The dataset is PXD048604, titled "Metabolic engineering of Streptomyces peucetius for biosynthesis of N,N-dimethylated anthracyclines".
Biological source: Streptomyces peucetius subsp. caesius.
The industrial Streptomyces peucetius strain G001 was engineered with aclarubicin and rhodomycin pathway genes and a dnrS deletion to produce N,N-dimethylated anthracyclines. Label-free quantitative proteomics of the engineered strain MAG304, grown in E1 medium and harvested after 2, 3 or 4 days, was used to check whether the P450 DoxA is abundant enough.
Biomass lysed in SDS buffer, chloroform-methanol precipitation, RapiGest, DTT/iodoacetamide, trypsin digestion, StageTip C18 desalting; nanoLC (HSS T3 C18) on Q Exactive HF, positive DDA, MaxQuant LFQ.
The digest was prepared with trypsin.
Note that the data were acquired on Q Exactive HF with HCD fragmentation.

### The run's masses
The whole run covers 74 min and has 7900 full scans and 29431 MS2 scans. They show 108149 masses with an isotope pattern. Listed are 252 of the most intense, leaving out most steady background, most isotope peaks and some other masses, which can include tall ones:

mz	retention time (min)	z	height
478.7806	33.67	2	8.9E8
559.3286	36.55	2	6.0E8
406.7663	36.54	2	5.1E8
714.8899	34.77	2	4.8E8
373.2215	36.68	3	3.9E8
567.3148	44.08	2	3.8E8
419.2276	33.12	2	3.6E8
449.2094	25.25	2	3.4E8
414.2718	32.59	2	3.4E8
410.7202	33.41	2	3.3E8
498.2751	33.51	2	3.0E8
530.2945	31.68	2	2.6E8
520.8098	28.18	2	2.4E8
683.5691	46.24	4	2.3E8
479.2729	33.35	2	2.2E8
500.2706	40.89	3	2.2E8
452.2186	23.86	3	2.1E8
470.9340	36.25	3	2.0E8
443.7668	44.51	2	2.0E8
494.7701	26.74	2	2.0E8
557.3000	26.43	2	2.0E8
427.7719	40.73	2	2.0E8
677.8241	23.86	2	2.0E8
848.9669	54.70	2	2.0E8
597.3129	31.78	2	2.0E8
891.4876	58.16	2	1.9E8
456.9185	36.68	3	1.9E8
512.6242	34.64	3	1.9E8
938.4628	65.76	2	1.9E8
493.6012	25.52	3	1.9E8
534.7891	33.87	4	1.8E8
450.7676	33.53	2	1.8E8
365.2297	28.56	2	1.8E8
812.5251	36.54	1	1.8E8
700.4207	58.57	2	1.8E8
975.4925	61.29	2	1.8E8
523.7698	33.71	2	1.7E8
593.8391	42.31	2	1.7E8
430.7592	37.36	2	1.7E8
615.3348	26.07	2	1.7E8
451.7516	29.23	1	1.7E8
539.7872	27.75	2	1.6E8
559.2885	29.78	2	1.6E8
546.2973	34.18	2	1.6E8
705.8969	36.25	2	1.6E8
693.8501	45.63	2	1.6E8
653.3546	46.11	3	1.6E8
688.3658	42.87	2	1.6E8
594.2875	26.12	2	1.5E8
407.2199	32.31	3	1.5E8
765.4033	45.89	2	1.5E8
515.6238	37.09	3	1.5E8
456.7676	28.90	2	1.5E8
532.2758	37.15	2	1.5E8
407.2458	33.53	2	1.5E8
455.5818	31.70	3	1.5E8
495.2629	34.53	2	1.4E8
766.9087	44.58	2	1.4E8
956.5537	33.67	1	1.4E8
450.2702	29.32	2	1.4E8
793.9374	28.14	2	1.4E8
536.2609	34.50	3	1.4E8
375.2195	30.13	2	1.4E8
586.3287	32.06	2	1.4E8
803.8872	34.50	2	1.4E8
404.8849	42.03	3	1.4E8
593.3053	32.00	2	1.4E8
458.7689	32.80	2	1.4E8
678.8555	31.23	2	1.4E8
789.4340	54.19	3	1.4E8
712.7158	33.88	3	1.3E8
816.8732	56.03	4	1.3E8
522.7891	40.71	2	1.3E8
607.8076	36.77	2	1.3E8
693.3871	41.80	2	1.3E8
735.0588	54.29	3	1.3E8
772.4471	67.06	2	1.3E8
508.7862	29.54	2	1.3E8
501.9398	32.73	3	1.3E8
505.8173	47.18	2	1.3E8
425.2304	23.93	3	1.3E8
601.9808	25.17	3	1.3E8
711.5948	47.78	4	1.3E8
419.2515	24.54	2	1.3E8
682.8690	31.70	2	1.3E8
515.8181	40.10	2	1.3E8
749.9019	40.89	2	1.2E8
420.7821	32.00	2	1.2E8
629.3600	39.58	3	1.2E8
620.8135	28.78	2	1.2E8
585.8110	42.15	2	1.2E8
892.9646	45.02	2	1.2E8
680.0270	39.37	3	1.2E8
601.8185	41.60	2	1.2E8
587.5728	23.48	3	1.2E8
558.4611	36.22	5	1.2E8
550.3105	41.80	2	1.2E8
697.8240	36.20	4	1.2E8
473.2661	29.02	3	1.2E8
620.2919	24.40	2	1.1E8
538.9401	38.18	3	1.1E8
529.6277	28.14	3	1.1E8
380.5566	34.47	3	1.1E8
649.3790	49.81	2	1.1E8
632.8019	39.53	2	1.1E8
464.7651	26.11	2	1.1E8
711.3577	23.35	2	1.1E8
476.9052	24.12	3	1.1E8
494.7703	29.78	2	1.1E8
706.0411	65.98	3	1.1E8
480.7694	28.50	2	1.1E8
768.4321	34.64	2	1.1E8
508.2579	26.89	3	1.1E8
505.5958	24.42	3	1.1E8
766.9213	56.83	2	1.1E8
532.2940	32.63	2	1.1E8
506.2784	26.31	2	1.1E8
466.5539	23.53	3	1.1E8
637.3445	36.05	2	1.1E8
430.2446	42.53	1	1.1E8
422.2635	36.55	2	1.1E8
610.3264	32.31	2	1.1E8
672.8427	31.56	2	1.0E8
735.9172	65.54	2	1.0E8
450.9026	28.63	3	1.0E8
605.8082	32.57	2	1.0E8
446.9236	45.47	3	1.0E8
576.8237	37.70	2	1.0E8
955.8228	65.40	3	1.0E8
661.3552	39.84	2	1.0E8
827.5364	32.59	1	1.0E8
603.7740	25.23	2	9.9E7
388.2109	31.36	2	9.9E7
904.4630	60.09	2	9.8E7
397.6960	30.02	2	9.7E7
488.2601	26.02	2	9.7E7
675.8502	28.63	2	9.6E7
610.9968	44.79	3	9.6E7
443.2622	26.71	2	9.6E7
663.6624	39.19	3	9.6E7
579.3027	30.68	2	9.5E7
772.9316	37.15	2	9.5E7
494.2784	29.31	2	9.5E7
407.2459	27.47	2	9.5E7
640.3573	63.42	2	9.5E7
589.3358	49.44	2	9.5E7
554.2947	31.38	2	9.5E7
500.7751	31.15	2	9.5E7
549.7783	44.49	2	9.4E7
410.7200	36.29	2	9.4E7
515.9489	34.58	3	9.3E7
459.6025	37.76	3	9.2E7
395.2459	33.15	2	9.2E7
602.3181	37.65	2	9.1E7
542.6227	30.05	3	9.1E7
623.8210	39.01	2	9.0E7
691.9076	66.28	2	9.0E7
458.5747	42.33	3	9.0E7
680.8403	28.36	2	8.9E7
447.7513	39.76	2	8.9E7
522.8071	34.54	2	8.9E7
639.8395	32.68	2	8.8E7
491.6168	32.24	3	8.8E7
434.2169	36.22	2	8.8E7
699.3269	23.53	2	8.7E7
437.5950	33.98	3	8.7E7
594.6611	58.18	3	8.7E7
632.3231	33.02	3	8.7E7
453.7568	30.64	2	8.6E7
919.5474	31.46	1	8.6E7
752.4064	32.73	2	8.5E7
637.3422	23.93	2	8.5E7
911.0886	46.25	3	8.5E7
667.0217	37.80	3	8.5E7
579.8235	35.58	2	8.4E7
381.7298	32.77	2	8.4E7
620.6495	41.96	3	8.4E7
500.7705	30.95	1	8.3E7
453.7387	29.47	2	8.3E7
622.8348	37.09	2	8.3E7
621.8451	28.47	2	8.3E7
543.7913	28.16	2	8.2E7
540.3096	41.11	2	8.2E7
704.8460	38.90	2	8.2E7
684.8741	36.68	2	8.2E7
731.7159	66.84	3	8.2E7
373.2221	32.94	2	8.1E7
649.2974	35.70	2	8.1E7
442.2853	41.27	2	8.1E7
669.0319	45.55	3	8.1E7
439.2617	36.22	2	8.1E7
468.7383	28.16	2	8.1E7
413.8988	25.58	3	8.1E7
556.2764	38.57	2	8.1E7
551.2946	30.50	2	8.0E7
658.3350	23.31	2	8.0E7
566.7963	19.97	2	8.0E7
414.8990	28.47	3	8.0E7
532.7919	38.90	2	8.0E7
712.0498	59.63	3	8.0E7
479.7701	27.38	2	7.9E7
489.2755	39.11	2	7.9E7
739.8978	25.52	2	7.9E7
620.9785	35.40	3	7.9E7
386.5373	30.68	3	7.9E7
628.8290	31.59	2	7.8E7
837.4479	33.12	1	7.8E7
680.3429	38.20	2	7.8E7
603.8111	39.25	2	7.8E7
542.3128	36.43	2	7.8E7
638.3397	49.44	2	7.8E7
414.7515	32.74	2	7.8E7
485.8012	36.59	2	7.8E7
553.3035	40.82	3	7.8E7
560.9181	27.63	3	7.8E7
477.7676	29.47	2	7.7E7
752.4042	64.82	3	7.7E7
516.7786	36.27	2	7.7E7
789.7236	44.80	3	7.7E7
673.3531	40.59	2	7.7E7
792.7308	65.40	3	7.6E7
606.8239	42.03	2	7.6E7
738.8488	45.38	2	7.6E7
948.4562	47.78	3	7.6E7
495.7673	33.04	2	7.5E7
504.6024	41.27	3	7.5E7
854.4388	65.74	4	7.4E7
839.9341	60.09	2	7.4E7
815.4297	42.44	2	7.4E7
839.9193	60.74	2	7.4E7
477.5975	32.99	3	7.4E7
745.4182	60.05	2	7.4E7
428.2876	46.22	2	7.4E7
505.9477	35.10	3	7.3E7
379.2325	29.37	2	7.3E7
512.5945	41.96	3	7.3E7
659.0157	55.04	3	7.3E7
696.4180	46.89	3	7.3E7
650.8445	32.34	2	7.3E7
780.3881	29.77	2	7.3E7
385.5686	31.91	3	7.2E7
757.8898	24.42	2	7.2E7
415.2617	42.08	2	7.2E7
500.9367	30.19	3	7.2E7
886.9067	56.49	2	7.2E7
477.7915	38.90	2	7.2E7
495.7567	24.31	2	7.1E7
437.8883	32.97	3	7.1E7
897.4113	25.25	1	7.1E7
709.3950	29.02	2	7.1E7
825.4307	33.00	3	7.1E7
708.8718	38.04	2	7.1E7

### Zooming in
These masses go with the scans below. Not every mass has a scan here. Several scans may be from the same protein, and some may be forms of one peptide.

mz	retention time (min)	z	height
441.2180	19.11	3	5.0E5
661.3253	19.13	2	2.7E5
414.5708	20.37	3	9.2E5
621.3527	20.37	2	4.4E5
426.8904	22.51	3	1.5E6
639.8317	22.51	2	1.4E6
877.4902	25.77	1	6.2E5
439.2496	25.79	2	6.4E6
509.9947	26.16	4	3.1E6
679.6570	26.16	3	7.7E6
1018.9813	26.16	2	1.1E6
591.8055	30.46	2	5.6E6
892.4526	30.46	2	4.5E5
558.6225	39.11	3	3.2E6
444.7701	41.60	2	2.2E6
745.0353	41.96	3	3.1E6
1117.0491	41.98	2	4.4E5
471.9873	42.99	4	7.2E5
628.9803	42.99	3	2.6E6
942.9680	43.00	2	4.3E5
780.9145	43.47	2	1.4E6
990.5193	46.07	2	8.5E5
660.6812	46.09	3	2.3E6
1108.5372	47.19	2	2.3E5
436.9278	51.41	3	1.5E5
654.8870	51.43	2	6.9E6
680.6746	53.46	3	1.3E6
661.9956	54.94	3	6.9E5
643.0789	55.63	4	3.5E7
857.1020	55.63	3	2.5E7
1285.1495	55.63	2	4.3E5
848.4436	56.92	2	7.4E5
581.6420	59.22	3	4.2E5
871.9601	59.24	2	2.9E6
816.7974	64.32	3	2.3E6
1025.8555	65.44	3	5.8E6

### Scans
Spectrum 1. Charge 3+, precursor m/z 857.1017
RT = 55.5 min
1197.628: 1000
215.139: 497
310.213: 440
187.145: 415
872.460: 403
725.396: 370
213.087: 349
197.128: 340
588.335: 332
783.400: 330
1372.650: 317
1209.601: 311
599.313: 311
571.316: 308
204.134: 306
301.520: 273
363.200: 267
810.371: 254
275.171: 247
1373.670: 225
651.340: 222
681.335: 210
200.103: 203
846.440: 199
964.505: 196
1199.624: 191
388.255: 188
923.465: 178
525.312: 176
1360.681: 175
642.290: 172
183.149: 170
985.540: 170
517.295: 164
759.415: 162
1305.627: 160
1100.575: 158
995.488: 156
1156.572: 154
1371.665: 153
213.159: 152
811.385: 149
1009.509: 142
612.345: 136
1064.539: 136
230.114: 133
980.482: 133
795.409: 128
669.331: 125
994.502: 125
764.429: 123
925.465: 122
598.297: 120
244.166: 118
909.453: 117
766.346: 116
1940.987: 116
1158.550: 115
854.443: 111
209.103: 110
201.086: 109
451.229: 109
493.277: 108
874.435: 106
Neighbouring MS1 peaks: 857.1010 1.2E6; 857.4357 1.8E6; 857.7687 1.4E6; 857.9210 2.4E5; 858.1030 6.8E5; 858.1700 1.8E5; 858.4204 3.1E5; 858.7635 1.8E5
Candidate: LTIWGNHSATQYPDIFHAEIAGK (very high)
Assignments: 187.15 a2, 197.13 b2-H2O, 201.09 internal AE, 204.13 y2, 209.10 internal HA, 213.09 internal PD, 215.14 b2, 230.11 internal TQ, 275.17 y3, 310.21 b3-H2O, 363.20 y7²⁺, 388.26 y4, 451.23 internal HAEI, 493.28 y9²⁺, 517.30 y5, 571.32 b5, 588.34 y6, 599.31 y11²⁺, 681.34 internal PDIFHA, 725.40 y7, 795.41 y14²⁺, 854.44 y8-H2O, 872.46 y8, 874.44 y16²⁺, 909.45 b8, 980.48 b9, 985.54 y9, 1100.58 y10, 1197.63 y11, 1209.60 b11, 1360.68 y12, 1372.65 b12

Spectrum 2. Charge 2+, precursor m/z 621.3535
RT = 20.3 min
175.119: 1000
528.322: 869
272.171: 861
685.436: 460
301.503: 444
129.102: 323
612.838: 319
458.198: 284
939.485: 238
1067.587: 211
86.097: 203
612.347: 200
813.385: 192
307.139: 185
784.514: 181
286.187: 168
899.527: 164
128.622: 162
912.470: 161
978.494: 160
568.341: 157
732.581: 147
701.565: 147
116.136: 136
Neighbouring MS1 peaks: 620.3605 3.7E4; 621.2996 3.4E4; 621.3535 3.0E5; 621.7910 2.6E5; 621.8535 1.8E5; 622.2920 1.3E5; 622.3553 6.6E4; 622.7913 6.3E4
Candidate: ADRDVPTAIKR (very high)
Assignments: 86.10 imm L/I, 175.12 y1, 286.19 y2-NH3, 458.20 b4, 528.32 y9²⁺, 612.35 parent-H2O²⁺, 612.84 parent-NH3²⁺, 685.44 y6, 784.51 y7, 899.53 y8, 939.49 b9, 1067.59 b10

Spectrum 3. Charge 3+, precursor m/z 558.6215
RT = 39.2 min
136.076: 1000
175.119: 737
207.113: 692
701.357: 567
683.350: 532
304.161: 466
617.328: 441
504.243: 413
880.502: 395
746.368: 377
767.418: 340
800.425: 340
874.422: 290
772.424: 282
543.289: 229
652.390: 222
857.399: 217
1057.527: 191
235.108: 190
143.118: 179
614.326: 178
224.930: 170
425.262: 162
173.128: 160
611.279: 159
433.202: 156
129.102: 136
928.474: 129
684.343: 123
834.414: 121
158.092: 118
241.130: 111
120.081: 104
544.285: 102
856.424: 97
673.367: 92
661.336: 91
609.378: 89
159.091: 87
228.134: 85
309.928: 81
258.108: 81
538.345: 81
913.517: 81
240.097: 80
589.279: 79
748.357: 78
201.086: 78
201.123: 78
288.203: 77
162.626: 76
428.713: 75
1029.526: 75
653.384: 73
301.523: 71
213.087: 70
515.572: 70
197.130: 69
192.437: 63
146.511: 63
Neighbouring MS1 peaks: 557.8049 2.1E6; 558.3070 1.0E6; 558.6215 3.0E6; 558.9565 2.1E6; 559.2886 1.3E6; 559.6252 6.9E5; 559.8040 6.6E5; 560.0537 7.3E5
Candidate: TRID[+57.0215]ASVQELAEER (low); else [+57.0215]-TRIDASVQELAEER (very low)
Assignments, assuming the first: 158.09 y1-NH3, 175.12 y1, 201.09 internal AE, 228.13 internal VQ, 240.10 internal QE-H2O, 241.13 b2-NH3, 258.11 internal QE, 304.16 y2, 428.71 y7-H2O²⁺, 433.20 y3, 504.24 y4, 543.29 b4, 614.33 b5, 617.33 y5, 673.37 a6, 683.35 b6-H2O, 701.36 b6, 746.37 y6, 800.43 b7, 856.42 y7-H2O, 857.40 y7-NH3, 874.42 y7, 1029.53 a9, 1057.53 b9

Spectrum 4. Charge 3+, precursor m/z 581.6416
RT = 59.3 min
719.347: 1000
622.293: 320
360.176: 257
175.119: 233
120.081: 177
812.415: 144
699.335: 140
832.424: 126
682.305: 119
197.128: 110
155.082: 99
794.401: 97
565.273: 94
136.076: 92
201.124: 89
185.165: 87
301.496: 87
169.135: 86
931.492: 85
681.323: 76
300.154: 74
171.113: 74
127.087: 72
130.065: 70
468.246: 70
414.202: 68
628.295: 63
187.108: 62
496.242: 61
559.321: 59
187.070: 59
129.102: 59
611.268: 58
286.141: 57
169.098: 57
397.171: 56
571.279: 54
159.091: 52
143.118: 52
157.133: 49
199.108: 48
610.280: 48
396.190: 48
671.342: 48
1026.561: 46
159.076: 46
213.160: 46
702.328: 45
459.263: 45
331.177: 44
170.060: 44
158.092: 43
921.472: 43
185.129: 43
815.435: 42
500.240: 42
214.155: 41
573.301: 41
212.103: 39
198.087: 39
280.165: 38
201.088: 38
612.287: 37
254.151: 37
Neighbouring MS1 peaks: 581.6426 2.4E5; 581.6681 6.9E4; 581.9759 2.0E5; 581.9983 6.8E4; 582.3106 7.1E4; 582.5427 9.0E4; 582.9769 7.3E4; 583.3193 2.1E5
Candidate: QLGDVDAIVIPGGFGER (very high)
Assignments: 120.08 imm F, 127.09 internal PG-CO, 143.12 internal LG-CO, 155.08 internal PG, 157.13 internal AI-CO, 158.09 y1-NH3, 159.08 internal DA-CO, 171.11 internal LG, 175.12 y1, 185.13 internal AI, 185.17 internal IV-CO, 187.07 internal DA, 212.10 internal PGG, 213.16 internal IV, 214.16 a2, 286.14 internal LGD, 300.15 internal DAI, 360.18 y7²⁺, 396.19 b4-H2O, 397.17 b4-NH3, 414.20 b4, 496.24 b5-NH3, 565.27 y5, 610.28 b6-H2O, 611.27 b6-NH3, 622.29 y6, 628.30 b6, 681.32 b7-H2O, 682.31 b7-NH3, 699.34 b7, 702.33 y7-NH3, 719.35 y7, 794.40 b8-H2O, 812.42 b8, 832.42 y8, 931.49 y9, 1026.56 y10-H2O

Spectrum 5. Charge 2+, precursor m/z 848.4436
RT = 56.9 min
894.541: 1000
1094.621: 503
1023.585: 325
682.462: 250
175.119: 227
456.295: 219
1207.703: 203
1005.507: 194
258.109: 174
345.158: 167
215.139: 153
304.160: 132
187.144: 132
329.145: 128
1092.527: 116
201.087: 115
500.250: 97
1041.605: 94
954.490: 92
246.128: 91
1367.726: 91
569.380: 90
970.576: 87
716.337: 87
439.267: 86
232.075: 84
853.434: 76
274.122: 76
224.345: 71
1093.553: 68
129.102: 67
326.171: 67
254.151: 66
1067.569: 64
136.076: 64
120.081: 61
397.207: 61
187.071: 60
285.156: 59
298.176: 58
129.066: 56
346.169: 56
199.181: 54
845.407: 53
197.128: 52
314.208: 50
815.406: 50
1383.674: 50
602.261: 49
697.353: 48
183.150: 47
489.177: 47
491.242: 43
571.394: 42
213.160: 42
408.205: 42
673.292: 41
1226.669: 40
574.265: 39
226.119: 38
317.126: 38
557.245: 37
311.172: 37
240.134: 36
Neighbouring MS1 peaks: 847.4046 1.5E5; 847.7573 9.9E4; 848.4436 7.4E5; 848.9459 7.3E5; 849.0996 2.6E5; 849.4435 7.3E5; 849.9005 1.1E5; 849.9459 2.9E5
Candidate: AGEAC[+57.0215]LAEPDILPALR (very high)
Assignments: 129.07 b2, 175.12 y1, 187.07 internal GE, 201.09 internal EA, 232.08 internal AC[+57.0215], 246.13 internal C[+57.0215]L-CO, 258.11 b3, 274.12 internal C[+57.0215]L, 326.17 internal PDI, 329.15 b4, 345.16 internal AC[+57.0215]L, 439.27 y4-NH3, 456.30 y4, 489.18 b5, 569.38 y5, 574.27 a6, 602.26 b6, 673.29 b7, 682.46 y6, 894.54 y8, 1023.59 y9, 1094.62 y10, 1207.70 y11, 1367.73 y12
Probable second peptide in the scan: TLVANMITGVTQGYTK [z=2] - 215.14 b2, 314.21 b3, 697.35 y6, 954.49 y9, 1067.57 y10

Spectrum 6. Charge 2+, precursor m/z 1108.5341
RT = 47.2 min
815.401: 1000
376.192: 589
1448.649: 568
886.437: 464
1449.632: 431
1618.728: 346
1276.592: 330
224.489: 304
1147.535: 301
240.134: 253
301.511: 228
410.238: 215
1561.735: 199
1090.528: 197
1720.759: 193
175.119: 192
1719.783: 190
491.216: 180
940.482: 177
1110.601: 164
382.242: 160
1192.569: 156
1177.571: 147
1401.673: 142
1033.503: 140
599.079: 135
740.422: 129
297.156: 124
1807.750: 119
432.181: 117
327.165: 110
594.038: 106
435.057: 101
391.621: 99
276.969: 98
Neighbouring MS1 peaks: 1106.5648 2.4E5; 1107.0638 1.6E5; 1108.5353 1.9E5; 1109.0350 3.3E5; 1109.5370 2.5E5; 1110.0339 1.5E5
Candidate: [-17.0265]-QKGLSTGLGDEGGFAPNLDSNR (very high)
Assignments: 175.12 y1, 240.13 b2, 297.16 b3, 376.19 y3, 382.24 a4, 410.24 b4, 491.22 y4, 815.40 y7, 886.44 y8, 940.48 b10, 1033.50 y9, 1090.53 y10, 1147.54 y11, 1276.59 y12, 1401.67 b15, 1448.65 y14, 1561.74 y15, 1618.73 y16, 1719.78 y17

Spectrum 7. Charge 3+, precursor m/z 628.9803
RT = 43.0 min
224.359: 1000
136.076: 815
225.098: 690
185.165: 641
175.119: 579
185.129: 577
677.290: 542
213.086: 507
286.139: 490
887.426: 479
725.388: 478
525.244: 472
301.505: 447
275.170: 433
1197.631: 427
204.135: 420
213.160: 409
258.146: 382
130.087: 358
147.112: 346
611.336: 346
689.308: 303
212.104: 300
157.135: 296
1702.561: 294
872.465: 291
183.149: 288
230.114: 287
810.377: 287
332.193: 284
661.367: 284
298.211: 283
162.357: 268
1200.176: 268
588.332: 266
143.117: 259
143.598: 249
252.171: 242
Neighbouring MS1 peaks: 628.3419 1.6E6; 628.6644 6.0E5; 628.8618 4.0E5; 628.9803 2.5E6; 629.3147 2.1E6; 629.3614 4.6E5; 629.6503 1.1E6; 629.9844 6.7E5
Against scan 1, this peptide measures about 684.36 Da lighter. Shared peaks include that scan's y2, y3, y6, y7, y8 and y11. Shifted by that mass: scan 1's b11 to 525.24 (b5 here).
Candidate: HSATQYPDIFHAEIAGK (very high)
Assignments: 130.09 y1-NH3, 136.08 imm Y, 147.11 y1, 204.14 y2, 225.10 b2, 258.15 y3-NH3, 275.17 y3, 525.24 b5, 588.33 y6, 725.39 y7, 872.47 y8, 1197.63 y11

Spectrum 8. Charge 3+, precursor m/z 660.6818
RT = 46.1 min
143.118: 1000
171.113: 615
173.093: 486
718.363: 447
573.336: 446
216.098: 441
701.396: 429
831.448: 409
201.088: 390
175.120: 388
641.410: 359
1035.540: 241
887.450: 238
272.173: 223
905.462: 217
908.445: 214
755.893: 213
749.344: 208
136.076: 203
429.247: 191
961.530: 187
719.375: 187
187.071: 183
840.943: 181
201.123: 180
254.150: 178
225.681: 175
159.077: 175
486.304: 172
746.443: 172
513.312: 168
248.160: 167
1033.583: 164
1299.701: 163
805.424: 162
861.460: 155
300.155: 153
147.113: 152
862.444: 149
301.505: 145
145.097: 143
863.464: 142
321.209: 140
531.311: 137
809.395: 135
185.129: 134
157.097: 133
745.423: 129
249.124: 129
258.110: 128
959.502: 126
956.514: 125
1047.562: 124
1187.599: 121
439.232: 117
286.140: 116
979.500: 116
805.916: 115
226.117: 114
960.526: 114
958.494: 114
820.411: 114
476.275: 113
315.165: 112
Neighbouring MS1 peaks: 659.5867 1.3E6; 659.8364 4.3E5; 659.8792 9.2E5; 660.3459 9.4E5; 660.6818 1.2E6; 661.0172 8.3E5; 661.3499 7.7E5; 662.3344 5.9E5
Candidate: VADSGLHIDIAGEGASTLPR isolated at M+1 (very high)
Assignments: 143.12 a2, 171.11 b2, 175.12 y1, 216.10 internal GAS, 258.11 internal AGE, 272.17 y2, 286.14 b3, 300.16 internal DIA, 486.30 y4, 573.34 y5, 701.40 y7, 887.45 y9, 908.45 b9, 958.49 y10, 959.50 y10 iso1, 1299.70 y13

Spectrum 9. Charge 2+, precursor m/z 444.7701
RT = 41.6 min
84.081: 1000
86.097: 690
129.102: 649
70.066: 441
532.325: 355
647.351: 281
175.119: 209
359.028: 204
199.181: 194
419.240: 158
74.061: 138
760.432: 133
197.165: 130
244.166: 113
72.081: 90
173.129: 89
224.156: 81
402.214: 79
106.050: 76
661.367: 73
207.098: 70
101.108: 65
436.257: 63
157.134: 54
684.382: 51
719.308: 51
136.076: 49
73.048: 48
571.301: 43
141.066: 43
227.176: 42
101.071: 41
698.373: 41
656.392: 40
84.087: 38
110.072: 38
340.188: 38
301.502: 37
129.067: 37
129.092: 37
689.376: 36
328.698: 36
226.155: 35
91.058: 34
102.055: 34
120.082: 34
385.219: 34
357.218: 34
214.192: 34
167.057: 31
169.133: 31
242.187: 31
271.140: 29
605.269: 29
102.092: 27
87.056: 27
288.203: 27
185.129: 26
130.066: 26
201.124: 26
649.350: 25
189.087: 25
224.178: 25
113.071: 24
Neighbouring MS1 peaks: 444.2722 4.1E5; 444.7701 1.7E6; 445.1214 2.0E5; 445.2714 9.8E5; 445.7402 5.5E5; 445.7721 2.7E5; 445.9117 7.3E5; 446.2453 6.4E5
Candidate: KLDLPFR (very high)
Assignments: 70.07 imm P, 84.08 imm K-NH3, 86.10 imm L/I, 101.11 a1, 120.08 imm F, 175.12 y1, 214.19 a2, 224.18 b2-H2O, 242.19 b2, 340.19 b3-NH3, 402.21 y3-NH3, 419.24 y3, 436.26 parent-NH3²⁺, 532.33 y4, 647.35 y5, 760.43 y6

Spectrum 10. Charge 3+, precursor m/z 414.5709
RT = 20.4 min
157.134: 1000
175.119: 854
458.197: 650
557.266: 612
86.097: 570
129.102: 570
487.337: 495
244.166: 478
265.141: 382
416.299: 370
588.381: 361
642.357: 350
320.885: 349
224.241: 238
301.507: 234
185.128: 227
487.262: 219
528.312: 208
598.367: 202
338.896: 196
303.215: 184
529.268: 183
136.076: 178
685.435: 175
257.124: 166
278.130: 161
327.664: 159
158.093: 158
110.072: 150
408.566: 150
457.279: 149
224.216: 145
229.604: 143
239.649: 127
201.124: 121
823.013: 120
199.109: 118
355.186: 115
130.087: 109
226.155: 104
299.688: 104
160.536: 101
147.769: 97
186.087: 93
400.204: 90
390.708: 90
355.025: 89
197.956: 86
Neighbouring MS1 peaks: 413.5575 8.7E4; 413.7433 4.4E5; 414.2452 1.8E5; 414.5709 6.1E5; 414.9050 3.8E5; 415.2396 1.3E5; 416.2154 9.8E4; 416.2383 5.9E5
The same neutral mass as scan 2, at another charge and at about the same time. Shared peaks include that scan's b4, y1 and y6.
Candidate: ADRDVPTAIKR (very high)
Assignments: 86.10 imm L/I, 157.13 internal AI-CO, 158.09 y1-NH3, 175.12 y1, 185.13 internal AI, 199.11 internal PT, 229.60 b4²⁺, 303.22 y2, 327.66 b6²⁺, 408.57 parent-H2O³⁺, 416.30 y3, 458.20 b4, 487.34 y4, 557.27 b5, 588.38 y5, 685.44 y6

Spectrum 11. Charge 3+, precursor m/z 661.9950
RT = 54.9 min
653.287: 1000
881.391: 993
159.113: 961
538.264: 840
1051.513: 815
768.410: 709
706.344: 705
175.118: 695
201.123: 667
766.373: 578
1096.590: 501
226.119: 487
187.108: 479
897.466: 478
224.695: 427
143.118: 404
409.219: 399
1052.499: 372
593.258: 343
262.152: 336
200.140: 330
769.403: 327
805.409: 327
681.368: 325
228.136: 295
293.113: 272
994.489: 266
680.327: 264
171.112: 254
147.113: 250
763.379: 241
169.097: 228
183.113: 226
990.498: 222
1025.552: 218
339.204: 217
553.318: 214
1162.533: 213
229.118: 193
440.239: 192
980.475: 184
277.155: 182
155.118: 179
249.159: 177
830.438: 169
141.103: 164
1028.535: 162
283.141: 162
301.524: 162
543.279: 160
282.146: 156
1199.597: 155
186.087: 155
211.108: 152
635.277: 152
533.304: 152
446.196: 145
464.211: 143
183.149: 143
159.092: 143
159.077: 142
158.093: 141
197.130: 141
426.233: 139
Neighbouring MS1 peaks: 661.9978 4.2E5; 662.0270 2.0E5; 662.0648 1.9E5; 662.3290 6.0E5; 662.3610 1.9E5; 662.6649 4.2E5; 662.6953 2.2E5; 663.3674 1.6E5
Candidate: DGKYEIVQGLDIN[+0.9840]EFSR (very high)
Assignments: 143.12 internal GL-CO, 158.09 y1-NH3, 171.11 internal GL, 175.12 y1, 186.09 internal QG, 200.14 internal VQ-CO, 201.12 internal LD-CO, 228.14 internal VQ, 229.12 internal LD, 262.15 y2, 283.14 b3-H2O, 293.11 internal YE, 409.22 y3, 446.20 b4-H2O, 464.21 b4, 538.26 y4, 543.28 b10-H2O²⁺, 593.26 b5, 635.28 y5-H2O, 653.29 y5, 706.34 b6, 766.37 y6, 805.41 b7, 881.39 y7, 897.47 y15-H2O²⁺, 990.50 b9, 994.49 y8, 1051.51 y9, 1162.53 y10-NH3

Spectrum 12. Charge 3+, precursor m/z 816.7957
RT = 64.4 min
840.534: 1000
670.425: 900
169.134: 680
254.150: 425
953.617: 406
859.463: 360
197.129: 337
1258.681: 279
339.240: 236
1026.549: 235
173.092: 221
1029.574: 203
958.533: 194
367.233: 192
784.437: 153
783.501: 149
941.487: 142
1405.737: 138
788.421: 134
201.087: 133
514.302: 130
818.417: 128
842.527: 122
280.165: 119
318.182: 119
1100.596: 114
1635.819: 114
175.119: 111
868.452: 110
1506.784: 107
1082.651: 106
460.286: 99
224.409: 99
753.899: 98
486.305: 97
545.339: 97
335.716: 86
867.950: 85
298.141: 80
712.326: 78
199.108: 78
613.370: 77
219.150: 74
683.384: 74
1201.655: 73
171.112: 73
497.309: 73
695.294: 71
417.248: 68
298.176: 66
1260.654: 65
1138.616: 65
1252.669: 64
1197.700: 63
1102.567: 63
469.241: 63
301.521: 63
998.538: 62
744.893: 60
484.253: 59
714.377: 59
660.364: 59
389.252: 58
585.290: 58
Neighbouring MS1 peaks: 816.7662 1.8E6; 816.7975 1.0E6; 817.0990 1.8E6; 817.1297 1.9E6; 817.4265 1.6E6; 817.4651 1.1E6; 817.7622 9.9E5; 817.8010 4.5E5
Candidate: KAPTVWTPGSLNNEIGLPLTALR (very high)
Assignments: 175.12 y1, 280.17 b3-NH3, 298.18 internal PTV, 335.72 y6²⁺, 460.29 y4, 469.24 internal PGSLN, 484.25 internal PTVW, 497.31 b5, 670.43 y6, 683.38 b6, 783.50 y7, 784.44 b7, 840.53 y8, 953.62 y9, 1082.65 y10, 1138.62 b11, 1252.67 b12

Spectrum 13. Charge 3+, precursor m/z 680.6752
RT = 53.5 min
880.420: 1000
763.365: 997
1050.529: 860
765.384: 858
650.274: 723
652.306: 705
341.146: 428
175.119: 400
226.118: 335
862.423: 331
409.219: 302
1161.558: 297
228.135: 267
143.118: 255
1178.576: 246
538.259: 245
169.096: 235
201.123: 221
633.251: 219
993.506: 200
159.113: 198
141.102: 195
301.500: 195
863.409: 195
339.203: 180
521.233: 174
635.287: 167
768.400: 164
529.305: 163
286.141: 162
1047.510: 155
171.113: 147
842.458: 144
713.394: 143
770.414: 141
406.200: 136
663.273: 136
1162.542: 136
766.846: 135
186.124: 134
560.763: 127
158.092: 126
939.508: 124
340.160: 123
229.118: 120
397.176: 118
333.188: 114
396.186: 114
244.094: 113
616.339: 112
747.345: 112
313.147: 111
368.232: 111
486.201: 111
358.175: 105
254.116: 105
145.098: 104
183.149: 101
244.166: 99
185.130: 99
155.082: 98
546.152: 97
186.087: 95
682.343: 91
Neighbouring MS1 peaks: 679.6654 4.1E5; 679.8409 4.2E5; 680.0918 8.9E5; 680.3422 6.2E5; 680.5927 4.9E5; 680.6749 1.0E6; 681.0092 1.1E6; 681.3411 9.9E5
Compared with scan 11, this peptide measures about 56.04 Da heavier. Shared peaks include scan 11's y1, y3 and y4. Moved by the same mass: scan 11's y8 to 1050.53 (y9 here).
Candidate: [+57.0215]-DGKYEIVQGLDINEFSR (low); else DGK[+57.0215]YEIVQGLDINEFSR (very low)
Assignments, assuming the first: 143.12 internal GL-CO, 158.09 y1-NH3, 171.11 internal GL, 175.12 y1, 186.09 internal QG, 186.12 internal GK, 201.12 internal LD-CO, 228.14 internal VQ, 229.12 internal LD, 244.09 internal NE, 286.14 internal GLD, 340.16 b3-H2O, 341.15 b3-NH3, 358.18 b3, 406.20 internal YEI, 409.22 y3, 521.23 b4, 538.26 y4, 633.25 b5-NH3, 635.29 y5-NH3, 650.27 b5, 652.31 y5, 763.37 b6, 765.38 y6, 862.42 b7, 880.42 y7, 993.51 y8, 1047.51 b9, 1050.53 y9, 1161.56 y10-NH3, 1178.58 y10

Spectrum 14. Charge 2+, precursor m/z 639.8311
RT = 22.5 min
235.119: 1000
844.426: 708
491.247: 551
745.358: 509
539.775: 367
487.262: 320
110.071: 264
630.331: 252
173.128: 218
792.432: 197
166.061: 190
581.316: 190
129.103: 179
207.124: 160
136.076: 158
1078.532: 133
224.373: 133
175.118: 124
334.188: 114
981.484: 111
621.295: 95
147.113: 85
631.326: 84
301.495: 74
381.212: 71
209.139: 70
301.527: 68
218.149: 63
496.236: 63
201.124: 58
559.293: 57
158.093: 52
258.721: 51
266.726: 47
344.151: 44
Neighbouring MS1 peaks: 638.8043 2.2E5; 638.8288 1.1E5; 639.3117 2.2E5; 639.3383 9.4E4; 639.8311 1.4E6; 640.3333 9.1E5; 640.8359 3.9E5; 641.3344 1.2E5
Candidate: TVPHVDAAANAGR (very high)
Assignments: 110.07 imm H, 158.09 y1-NH3, 173.13 a2, 175.12 y1, 201.12 b2, 207.12 internal PH-CO, 235.12 internal PH, 334.19 internal VPH, 491.25 y10²⁺, 539.78 y11²⁺, 559.29 y6, 630.33 y7, 745.36 y8, 844.43 y9, 981.48 y10, 1078.53 y11

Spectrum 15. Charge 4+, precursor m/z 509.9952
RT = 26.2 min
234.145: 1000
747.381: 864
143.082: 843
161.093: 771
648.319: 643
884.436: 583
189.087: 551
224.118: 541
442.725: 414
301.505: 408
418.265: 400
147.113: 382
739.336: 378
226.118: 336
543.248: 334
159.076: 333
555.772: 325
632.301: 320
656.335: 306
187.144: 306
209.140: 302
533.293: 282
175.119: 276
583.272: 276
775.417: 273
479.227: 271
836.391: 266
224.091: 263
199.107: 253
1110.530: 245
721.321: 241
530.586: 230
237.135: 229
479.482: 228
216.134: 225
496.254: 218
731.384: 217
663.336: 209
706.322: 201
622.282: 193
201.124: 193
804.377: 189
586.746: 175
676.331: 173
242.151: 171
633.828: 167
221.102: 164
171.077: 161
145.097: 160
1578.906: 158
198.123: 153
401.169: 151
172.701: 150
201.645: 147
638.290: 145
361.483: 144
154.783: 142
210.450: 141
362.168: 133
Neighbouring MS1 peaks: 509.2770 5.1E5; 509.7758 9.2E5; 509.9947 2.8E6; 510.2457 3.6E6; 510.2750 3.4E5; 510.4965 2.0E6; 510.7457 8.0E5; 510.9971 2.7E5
Candidate: STTGTHVENPEHVDDALSK (very high)
Assignments: 147.11 y1, 159.08 internal TG, 161.09 a2, 171.08 b2-H2O, 189.09 b2, 201.12 y4-NH3²⁺, 209.14 internal HV-CO, 216.13 y2-H2O, 234.15 y2, 237.14 internal HV, 418.27 y4, 442.73 y8²⁺, 530.59 y14³⁺, 533.29 y5, 555.77 y10²⁺, 583.27 y16³⁺, 648.32 y6, 747.38 y7, 884.44 y8, 1110.53 y10

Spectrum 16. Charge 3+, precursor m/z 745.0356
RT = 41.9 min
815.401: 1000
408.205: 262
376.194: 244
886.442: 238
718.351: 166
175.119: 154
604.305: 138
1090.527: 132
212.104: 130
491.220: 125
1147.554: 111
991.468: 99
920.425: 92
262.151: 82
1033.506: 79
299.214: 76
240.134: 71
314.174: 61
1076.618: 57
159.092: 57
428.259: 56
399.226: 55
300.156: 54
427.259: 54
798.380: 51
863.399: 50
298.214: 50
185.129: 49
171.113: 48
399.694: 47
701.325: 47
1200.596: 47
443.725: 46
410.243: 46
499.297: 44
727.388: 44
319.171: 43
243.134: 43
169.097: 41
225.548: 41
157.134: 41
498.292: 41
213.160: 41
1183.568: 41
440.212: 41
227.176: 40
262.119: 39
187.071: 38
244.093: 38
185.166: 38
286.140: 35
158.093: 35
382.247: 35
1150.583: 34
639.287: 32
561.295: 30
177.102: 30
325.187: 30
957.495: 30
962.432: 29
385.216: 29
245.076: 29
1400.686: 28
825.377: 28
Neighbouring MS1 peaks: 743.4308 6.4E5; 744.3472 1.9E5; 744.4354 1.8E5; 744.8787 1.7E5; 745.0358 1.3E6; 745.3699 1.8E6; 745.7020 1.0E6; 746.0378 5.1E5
Against scan 6, the neutral mass is about 17.03 Da heavier. Recurring here: that scan's y1, y3, y4, y7, y8, y9, y10 and y11. Shifted by that mass: scan 6's b10 to 957.50.
Candidate: QKGLSTGLGDEGGFAPNLDSNR (very high)
Assignments: 158.09 y1-NH3, 169.10 internal AP, 171.11 internal GL, 175.12 y1, 212.10 internal PN, 240.13 b2-NH3, 244.09 internal EGG, 245.08 internal DE, 262.12 internal GGF, 286.14 internal LGD, 325.19 internal PNL, 376.19 y3, 399.69 y7-NH3²⁺, 408.21 y7²⁺, 410.24 b4-NH3, 440.21 internal PNLD, 443.73 y8²⁺, 491.22 y4, 604.31 y5, 701.33 y6-NH3, 718.35 y6, 798.38 y7-NH3, 815.40 y7, 886.44 y8, 957.50 b10, 1033.51 y9, 1090.53 y10, 1147.55 y11, 1183.57 b13-NH3, 1200.60 b13, 1400.69 b15-H2O
Probable second peptide in the scan: ADLVVAGPGQFDSGR [z=2] - 187.07 b2, 300.16 b3, 319.17 y3, 399.23 b4, 498.29 b5, 863.40 y8, 920.43 y9

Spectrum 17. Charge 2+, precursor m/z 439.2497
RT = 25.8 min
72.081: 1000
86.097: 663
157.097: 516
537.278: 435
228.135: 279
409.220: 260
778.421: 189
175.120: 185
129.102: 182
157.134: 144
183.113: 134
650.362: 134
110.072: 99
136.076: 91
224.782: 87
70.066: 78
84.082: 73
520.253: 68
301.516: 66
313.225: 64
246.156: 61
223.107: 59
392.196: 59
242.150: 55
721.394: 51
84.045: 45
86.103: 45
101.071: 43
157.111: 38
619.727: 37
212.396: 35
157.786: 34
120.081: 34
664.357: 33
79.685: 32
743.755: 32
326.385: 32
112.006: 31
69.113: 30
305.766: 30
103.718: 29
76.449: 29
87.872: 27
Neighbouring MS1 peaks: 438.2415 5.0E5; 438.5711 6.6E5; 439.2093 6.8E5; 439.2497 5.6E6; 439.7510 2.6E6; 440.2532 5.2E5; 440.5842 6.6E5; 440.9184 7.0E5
Candidate: VGAIQYAR (very high)
Assignments: 72.08 imm V, 84.05 imm Q-NH3, 86.10 imm L/I, 101.07 imm Q, 129.10 a2, 136.08 imm Y, 157.10 b2, 175.12 y1, 228.14 b3, 242.15 internal IQ, 246.16 y2, 392.20 y3-NH3, 409.22 y3, 520.25 y4-NH3, 537.28 y4, 650.36 y5, 721.39 y6, 778.42 y7

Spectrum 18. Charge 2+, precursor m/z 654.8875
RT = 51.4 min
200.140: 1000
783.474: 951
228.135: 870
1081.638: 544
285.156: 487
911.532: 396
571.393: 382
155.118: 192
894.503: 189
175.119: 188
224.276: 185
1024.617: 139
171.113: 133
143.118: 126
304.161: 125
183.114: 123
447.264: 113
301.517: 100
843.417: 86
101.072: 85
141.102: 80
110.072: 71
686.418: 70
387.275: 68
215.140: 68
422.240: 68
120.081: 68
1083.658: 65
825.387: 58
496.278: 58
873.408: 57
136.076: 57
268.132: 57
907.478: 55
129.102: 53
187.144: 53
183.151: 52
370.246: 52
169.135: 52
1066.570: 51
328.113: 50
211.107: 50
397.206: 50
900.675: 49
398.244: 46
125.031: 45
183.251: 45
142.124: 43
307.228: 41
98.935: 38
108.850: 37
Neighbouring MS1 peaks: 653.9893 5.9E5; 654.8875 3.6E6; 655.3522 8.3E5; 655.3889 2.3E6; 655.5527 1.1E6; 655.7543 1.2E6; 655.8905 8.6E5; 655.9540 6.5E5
Candidate: NIGIQPDAIVLR (very high)
Assignments: 101.07 imm Q, 143.12 internal IG-CO, 171.11 internal IG, 175.12 y1, 200.14 a2, 211.11 b2-NH3, 228.14 b2, 268.13 b3-NH3, 285.16 b3, 370.25 y3-NH3, 387.28 y3, 397.21 internal PDAI, 398.24 b4, 447.26 y8-H2O²⁺, 496.28 internal PDAIV, 571.39 y5, 686.42 y6, 783.47 y7, 894.50 y8-NH3, 911.53 y8, 1024.62 y9, 1081.64 y10

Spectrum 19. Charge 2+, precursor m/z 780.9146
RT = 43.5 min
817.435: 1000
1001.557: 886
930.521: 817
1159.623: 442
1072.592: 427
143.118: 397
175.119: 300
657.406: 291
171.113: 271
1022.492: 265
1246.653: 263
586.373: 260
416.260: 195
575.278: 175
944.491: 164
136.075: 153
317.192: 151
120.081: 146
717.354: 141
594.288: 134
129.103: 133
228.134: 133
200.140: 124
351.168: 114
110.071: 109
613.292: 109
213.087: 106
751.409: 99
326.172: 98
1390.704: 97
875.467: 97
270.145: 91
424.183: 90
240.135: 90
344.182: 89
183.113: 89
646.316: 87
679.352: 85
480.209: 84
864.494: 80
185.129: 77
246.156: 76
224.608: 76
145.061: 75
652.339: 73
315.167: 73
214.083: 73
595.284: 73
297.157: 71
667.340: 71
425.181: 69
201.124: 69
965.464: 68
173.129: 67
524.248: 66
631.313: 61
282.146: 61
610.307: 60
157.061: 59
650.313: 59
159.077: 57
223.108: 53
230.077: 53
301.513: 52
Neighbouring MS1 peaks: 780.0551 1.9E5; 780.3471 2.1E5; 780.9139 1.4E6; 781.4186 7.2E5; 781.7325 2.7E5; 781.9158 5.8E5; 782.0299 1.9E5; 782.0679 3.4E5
Candidate: GLGSSSAAIC[+57.0215]AGIVAAR (very high)
Assignments: 143.12 a2, 145.06 internal GS, 159.08 internal SA, 171.11 b2, 175.12 y1, 185.13 internal AI, 200.14 a3, 228.13 b3, 246.16 y2, 297.16 b4-H2O, 315.17 b4, 317.19 y3, 416.26 y4, 586.37 y6, 613.29 b8-H2O, 631.31 b8, 657.41 y7, 667.34 y14²⁺, 817.44 y8, 930.52 y9, 1001.56 y10, 1072.59 y11, 1159.62 y12, 1246.65 y13, 1390.70 y15

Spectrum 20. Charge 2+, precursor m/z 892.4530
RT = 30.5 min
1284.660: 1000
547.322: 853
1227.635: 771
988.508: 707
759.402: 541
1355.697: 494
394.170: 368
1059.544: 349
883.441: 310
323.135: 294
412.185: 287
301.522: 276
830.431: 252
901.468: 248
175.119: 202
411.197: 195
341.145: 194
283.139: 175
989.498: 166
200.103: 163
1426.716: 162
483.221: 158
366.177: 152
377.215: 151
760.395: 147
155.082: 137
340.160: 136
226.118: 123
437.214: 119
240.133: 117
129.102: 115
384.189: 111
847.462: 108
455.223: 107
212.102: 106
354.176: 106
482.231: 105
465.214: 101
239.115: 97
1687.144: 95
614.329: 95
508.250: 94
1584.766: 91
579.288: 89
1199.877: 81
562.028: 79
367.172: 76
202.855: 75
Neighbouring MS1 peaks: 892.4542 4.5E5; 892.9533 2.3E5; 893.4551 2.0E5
Candidate: QAGTAAGPAASAAPDGLTTR (very high)
Assignments: 155.08 internal GP, 175.12 y1, 200.10 b2, 226.12 internal AGP, 239.12 b3-H2O, 240.13 internal PAA, 340.16 b4-H2O, 341.15 b4-NH3, 377.22 y3, 411.20 b5-H2O, 412.19 b5-NH3, 482.23 b6-H2O, 483.22 b6-NH3, 547.32 y5, 614.33 y13²⁺, 759.40 y7, 830.43 y8, 901.47 y9, 988.51 y10, 1059.54 y11, 1227.64 y13, 1284.66 y14, 1355.70 y15, 1426.72 y16

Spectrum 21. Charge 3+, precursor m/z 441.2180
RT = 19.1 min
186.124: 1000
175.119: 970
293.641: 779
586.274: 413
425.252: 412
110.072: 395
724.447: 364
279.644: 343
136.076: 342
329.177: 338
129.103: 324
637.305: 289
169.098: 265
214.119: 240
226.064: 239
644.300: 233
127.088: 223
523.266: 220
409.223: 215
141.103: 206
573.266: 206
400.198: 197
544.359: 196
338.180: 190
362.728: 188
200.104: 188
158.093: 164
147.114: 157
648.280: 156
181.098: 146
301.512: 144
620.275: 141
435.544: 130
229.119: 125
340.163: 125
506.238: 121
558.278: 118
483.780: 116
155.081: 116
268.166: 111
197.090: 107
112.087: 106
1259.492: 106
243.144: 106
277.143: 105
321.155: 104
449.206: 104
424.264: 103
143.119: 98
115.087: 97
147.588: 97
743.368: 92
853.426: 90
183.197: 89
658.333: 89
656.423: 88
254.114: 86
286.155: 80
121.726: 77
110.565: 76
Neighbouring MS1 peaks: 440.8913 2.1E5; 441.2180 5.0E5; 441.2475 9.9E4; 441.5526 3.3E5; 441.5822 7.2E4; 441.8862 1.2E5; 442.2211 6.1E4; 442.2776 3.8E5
Candidate: HRYEVNNAYR (very high)
Assignments: 110.07 imm H, 112.09 imm R-NH3, 136.08 imm Y, 147.59 b2²⁺, 158.09 y1-NH3, 175.12 y1, 229.12 b3²⁺, 277.14 b2-NH3, 293.64 b4²⁺, 321.16 y2-NH3, 338.18 y2, 400.20 b6²⁺, 409.22 y3, 435.54 parent-NH3³⁺, 506.24 y4-NH3, 523.27 y4, 558.28 a4, 586.27 b4, 620.28 y5-NH3, 637.31 y5

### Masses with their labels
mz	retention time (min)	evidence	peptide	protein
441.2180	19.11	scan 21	HRYEVNNAYR	pyrG
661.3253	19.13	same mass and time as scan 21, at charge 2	HRYEVNNAYR	pyrG
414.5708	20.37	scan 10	ADRDVPTAIKR	pyrG
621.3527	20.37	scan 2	ADRDVPTAIKR	pyrG
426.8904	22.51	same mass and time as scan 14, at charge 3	TVPHVDAAANAGR	thrB
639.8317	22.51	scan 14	TVPHVDAAANAGR	thrB
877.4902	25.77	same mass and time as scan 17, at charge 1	VGAIQYAR	pyrG
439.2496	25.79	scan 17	VGAIQYAR	pyrG
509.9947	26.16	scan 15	STTGTHVENPEHVDDALSK	-
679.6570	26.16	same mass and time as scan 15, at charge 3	STTGTHVENPEHVDDALSK	-
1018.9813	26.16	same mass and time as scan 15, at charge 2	STTGTHVENPEHVDDALSK	-
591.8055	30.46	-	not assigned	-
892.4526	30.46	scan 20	QAGTAAGPAASAAPDGLTTR	-
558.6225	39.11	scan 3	TRID[+57.0215]ASVQELAEER (only a guess)	mdh, if the peptide is right
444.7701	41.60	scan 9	KLDLPFR	pyrG
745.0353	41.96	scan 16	QKGLSTGLGDEGGFAPNLDSNR	-
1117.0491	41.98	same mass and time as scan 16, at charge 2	QKGLSTGLGDEGGFAPNLDSNR	-
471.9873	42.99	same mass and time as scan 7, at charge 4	HSATQYPDIFHAEIAGK	mdh
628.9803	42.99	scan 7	HSATQYPDIFHAEIAGK	mdh
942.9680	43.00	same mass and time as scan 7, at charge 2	HSATQYPDIFHAEIAGK	mdh
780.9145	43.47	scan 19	GLGSSSAAIC[+57.0215]AGIVAAR	thrB
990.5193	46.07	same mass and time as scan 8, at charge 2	VADSGLHIDIAGEGASTLPR isolated at M+1	thrB
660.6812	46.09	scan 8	VADSGLHIDIAGEGASTLPR isolated at M+1	thrB
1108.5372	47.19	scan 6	[-17.0265]-QKGLSTGLGDEGGFAPNLDSNR	-
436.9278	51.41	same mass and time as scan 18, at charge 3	NIGIQPDAIVLR	pyrG
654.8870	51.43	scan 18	NIGIQPDAIVLR	pyrG
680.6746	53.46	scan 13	[+57.0215]-DGKYEIVQGLDINEFSR (uncertain)	mdh, if the peptide is right
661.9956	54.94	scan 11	DGKYEIVQGLDIN[+0.9840]EFSR	mdh
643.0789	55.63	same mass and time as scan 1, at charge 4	LTIWGNHSATQYPDIFHAEIAGK	mdh
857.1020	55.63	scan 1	LTIWGNHSATQYPDIFHAEIAGK	mdh
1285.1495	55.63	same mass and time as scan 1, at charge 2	LTIWGNHSATQYPDIFHAEIAGK	mdh
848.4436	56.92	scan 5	AGEAC[+57.0215]LAEPDILPALR	-
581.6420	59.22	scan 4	QLGDVDAIVIPGGFGER	pyrG
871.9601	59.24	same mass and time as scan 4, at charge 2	QLGDVDAIVIPGGFGER	pyrG
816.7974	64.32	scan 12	KAPTVWTPGSLNNEIGLPLTALR	-
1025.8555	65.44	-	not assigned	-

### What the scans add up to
- Scans 1, 7 and 11: 3 peptides of Malate dehydrogenase (mdh, A0ABY6IAB7). These scans cover residues 182-204 and 290-306 of its 329 residues. Scans 3 and 13 may belong here too.
- Scans 2, 4, 9, 10, 17, 18 and 21: 6 peptides of CTP synthase (pyrG, A0ABY6I309). These scans cover residues 201-223, 264-270, 343-359, 365-372 and 467-476 of its 544 residues.
- Scans 8, 14 and 19: 3 peptides of Homoserine kinase (thrB, A0ABY6IBM9). These scans cover residues 43-62, 99-115 and 196-208 of its 305 residues.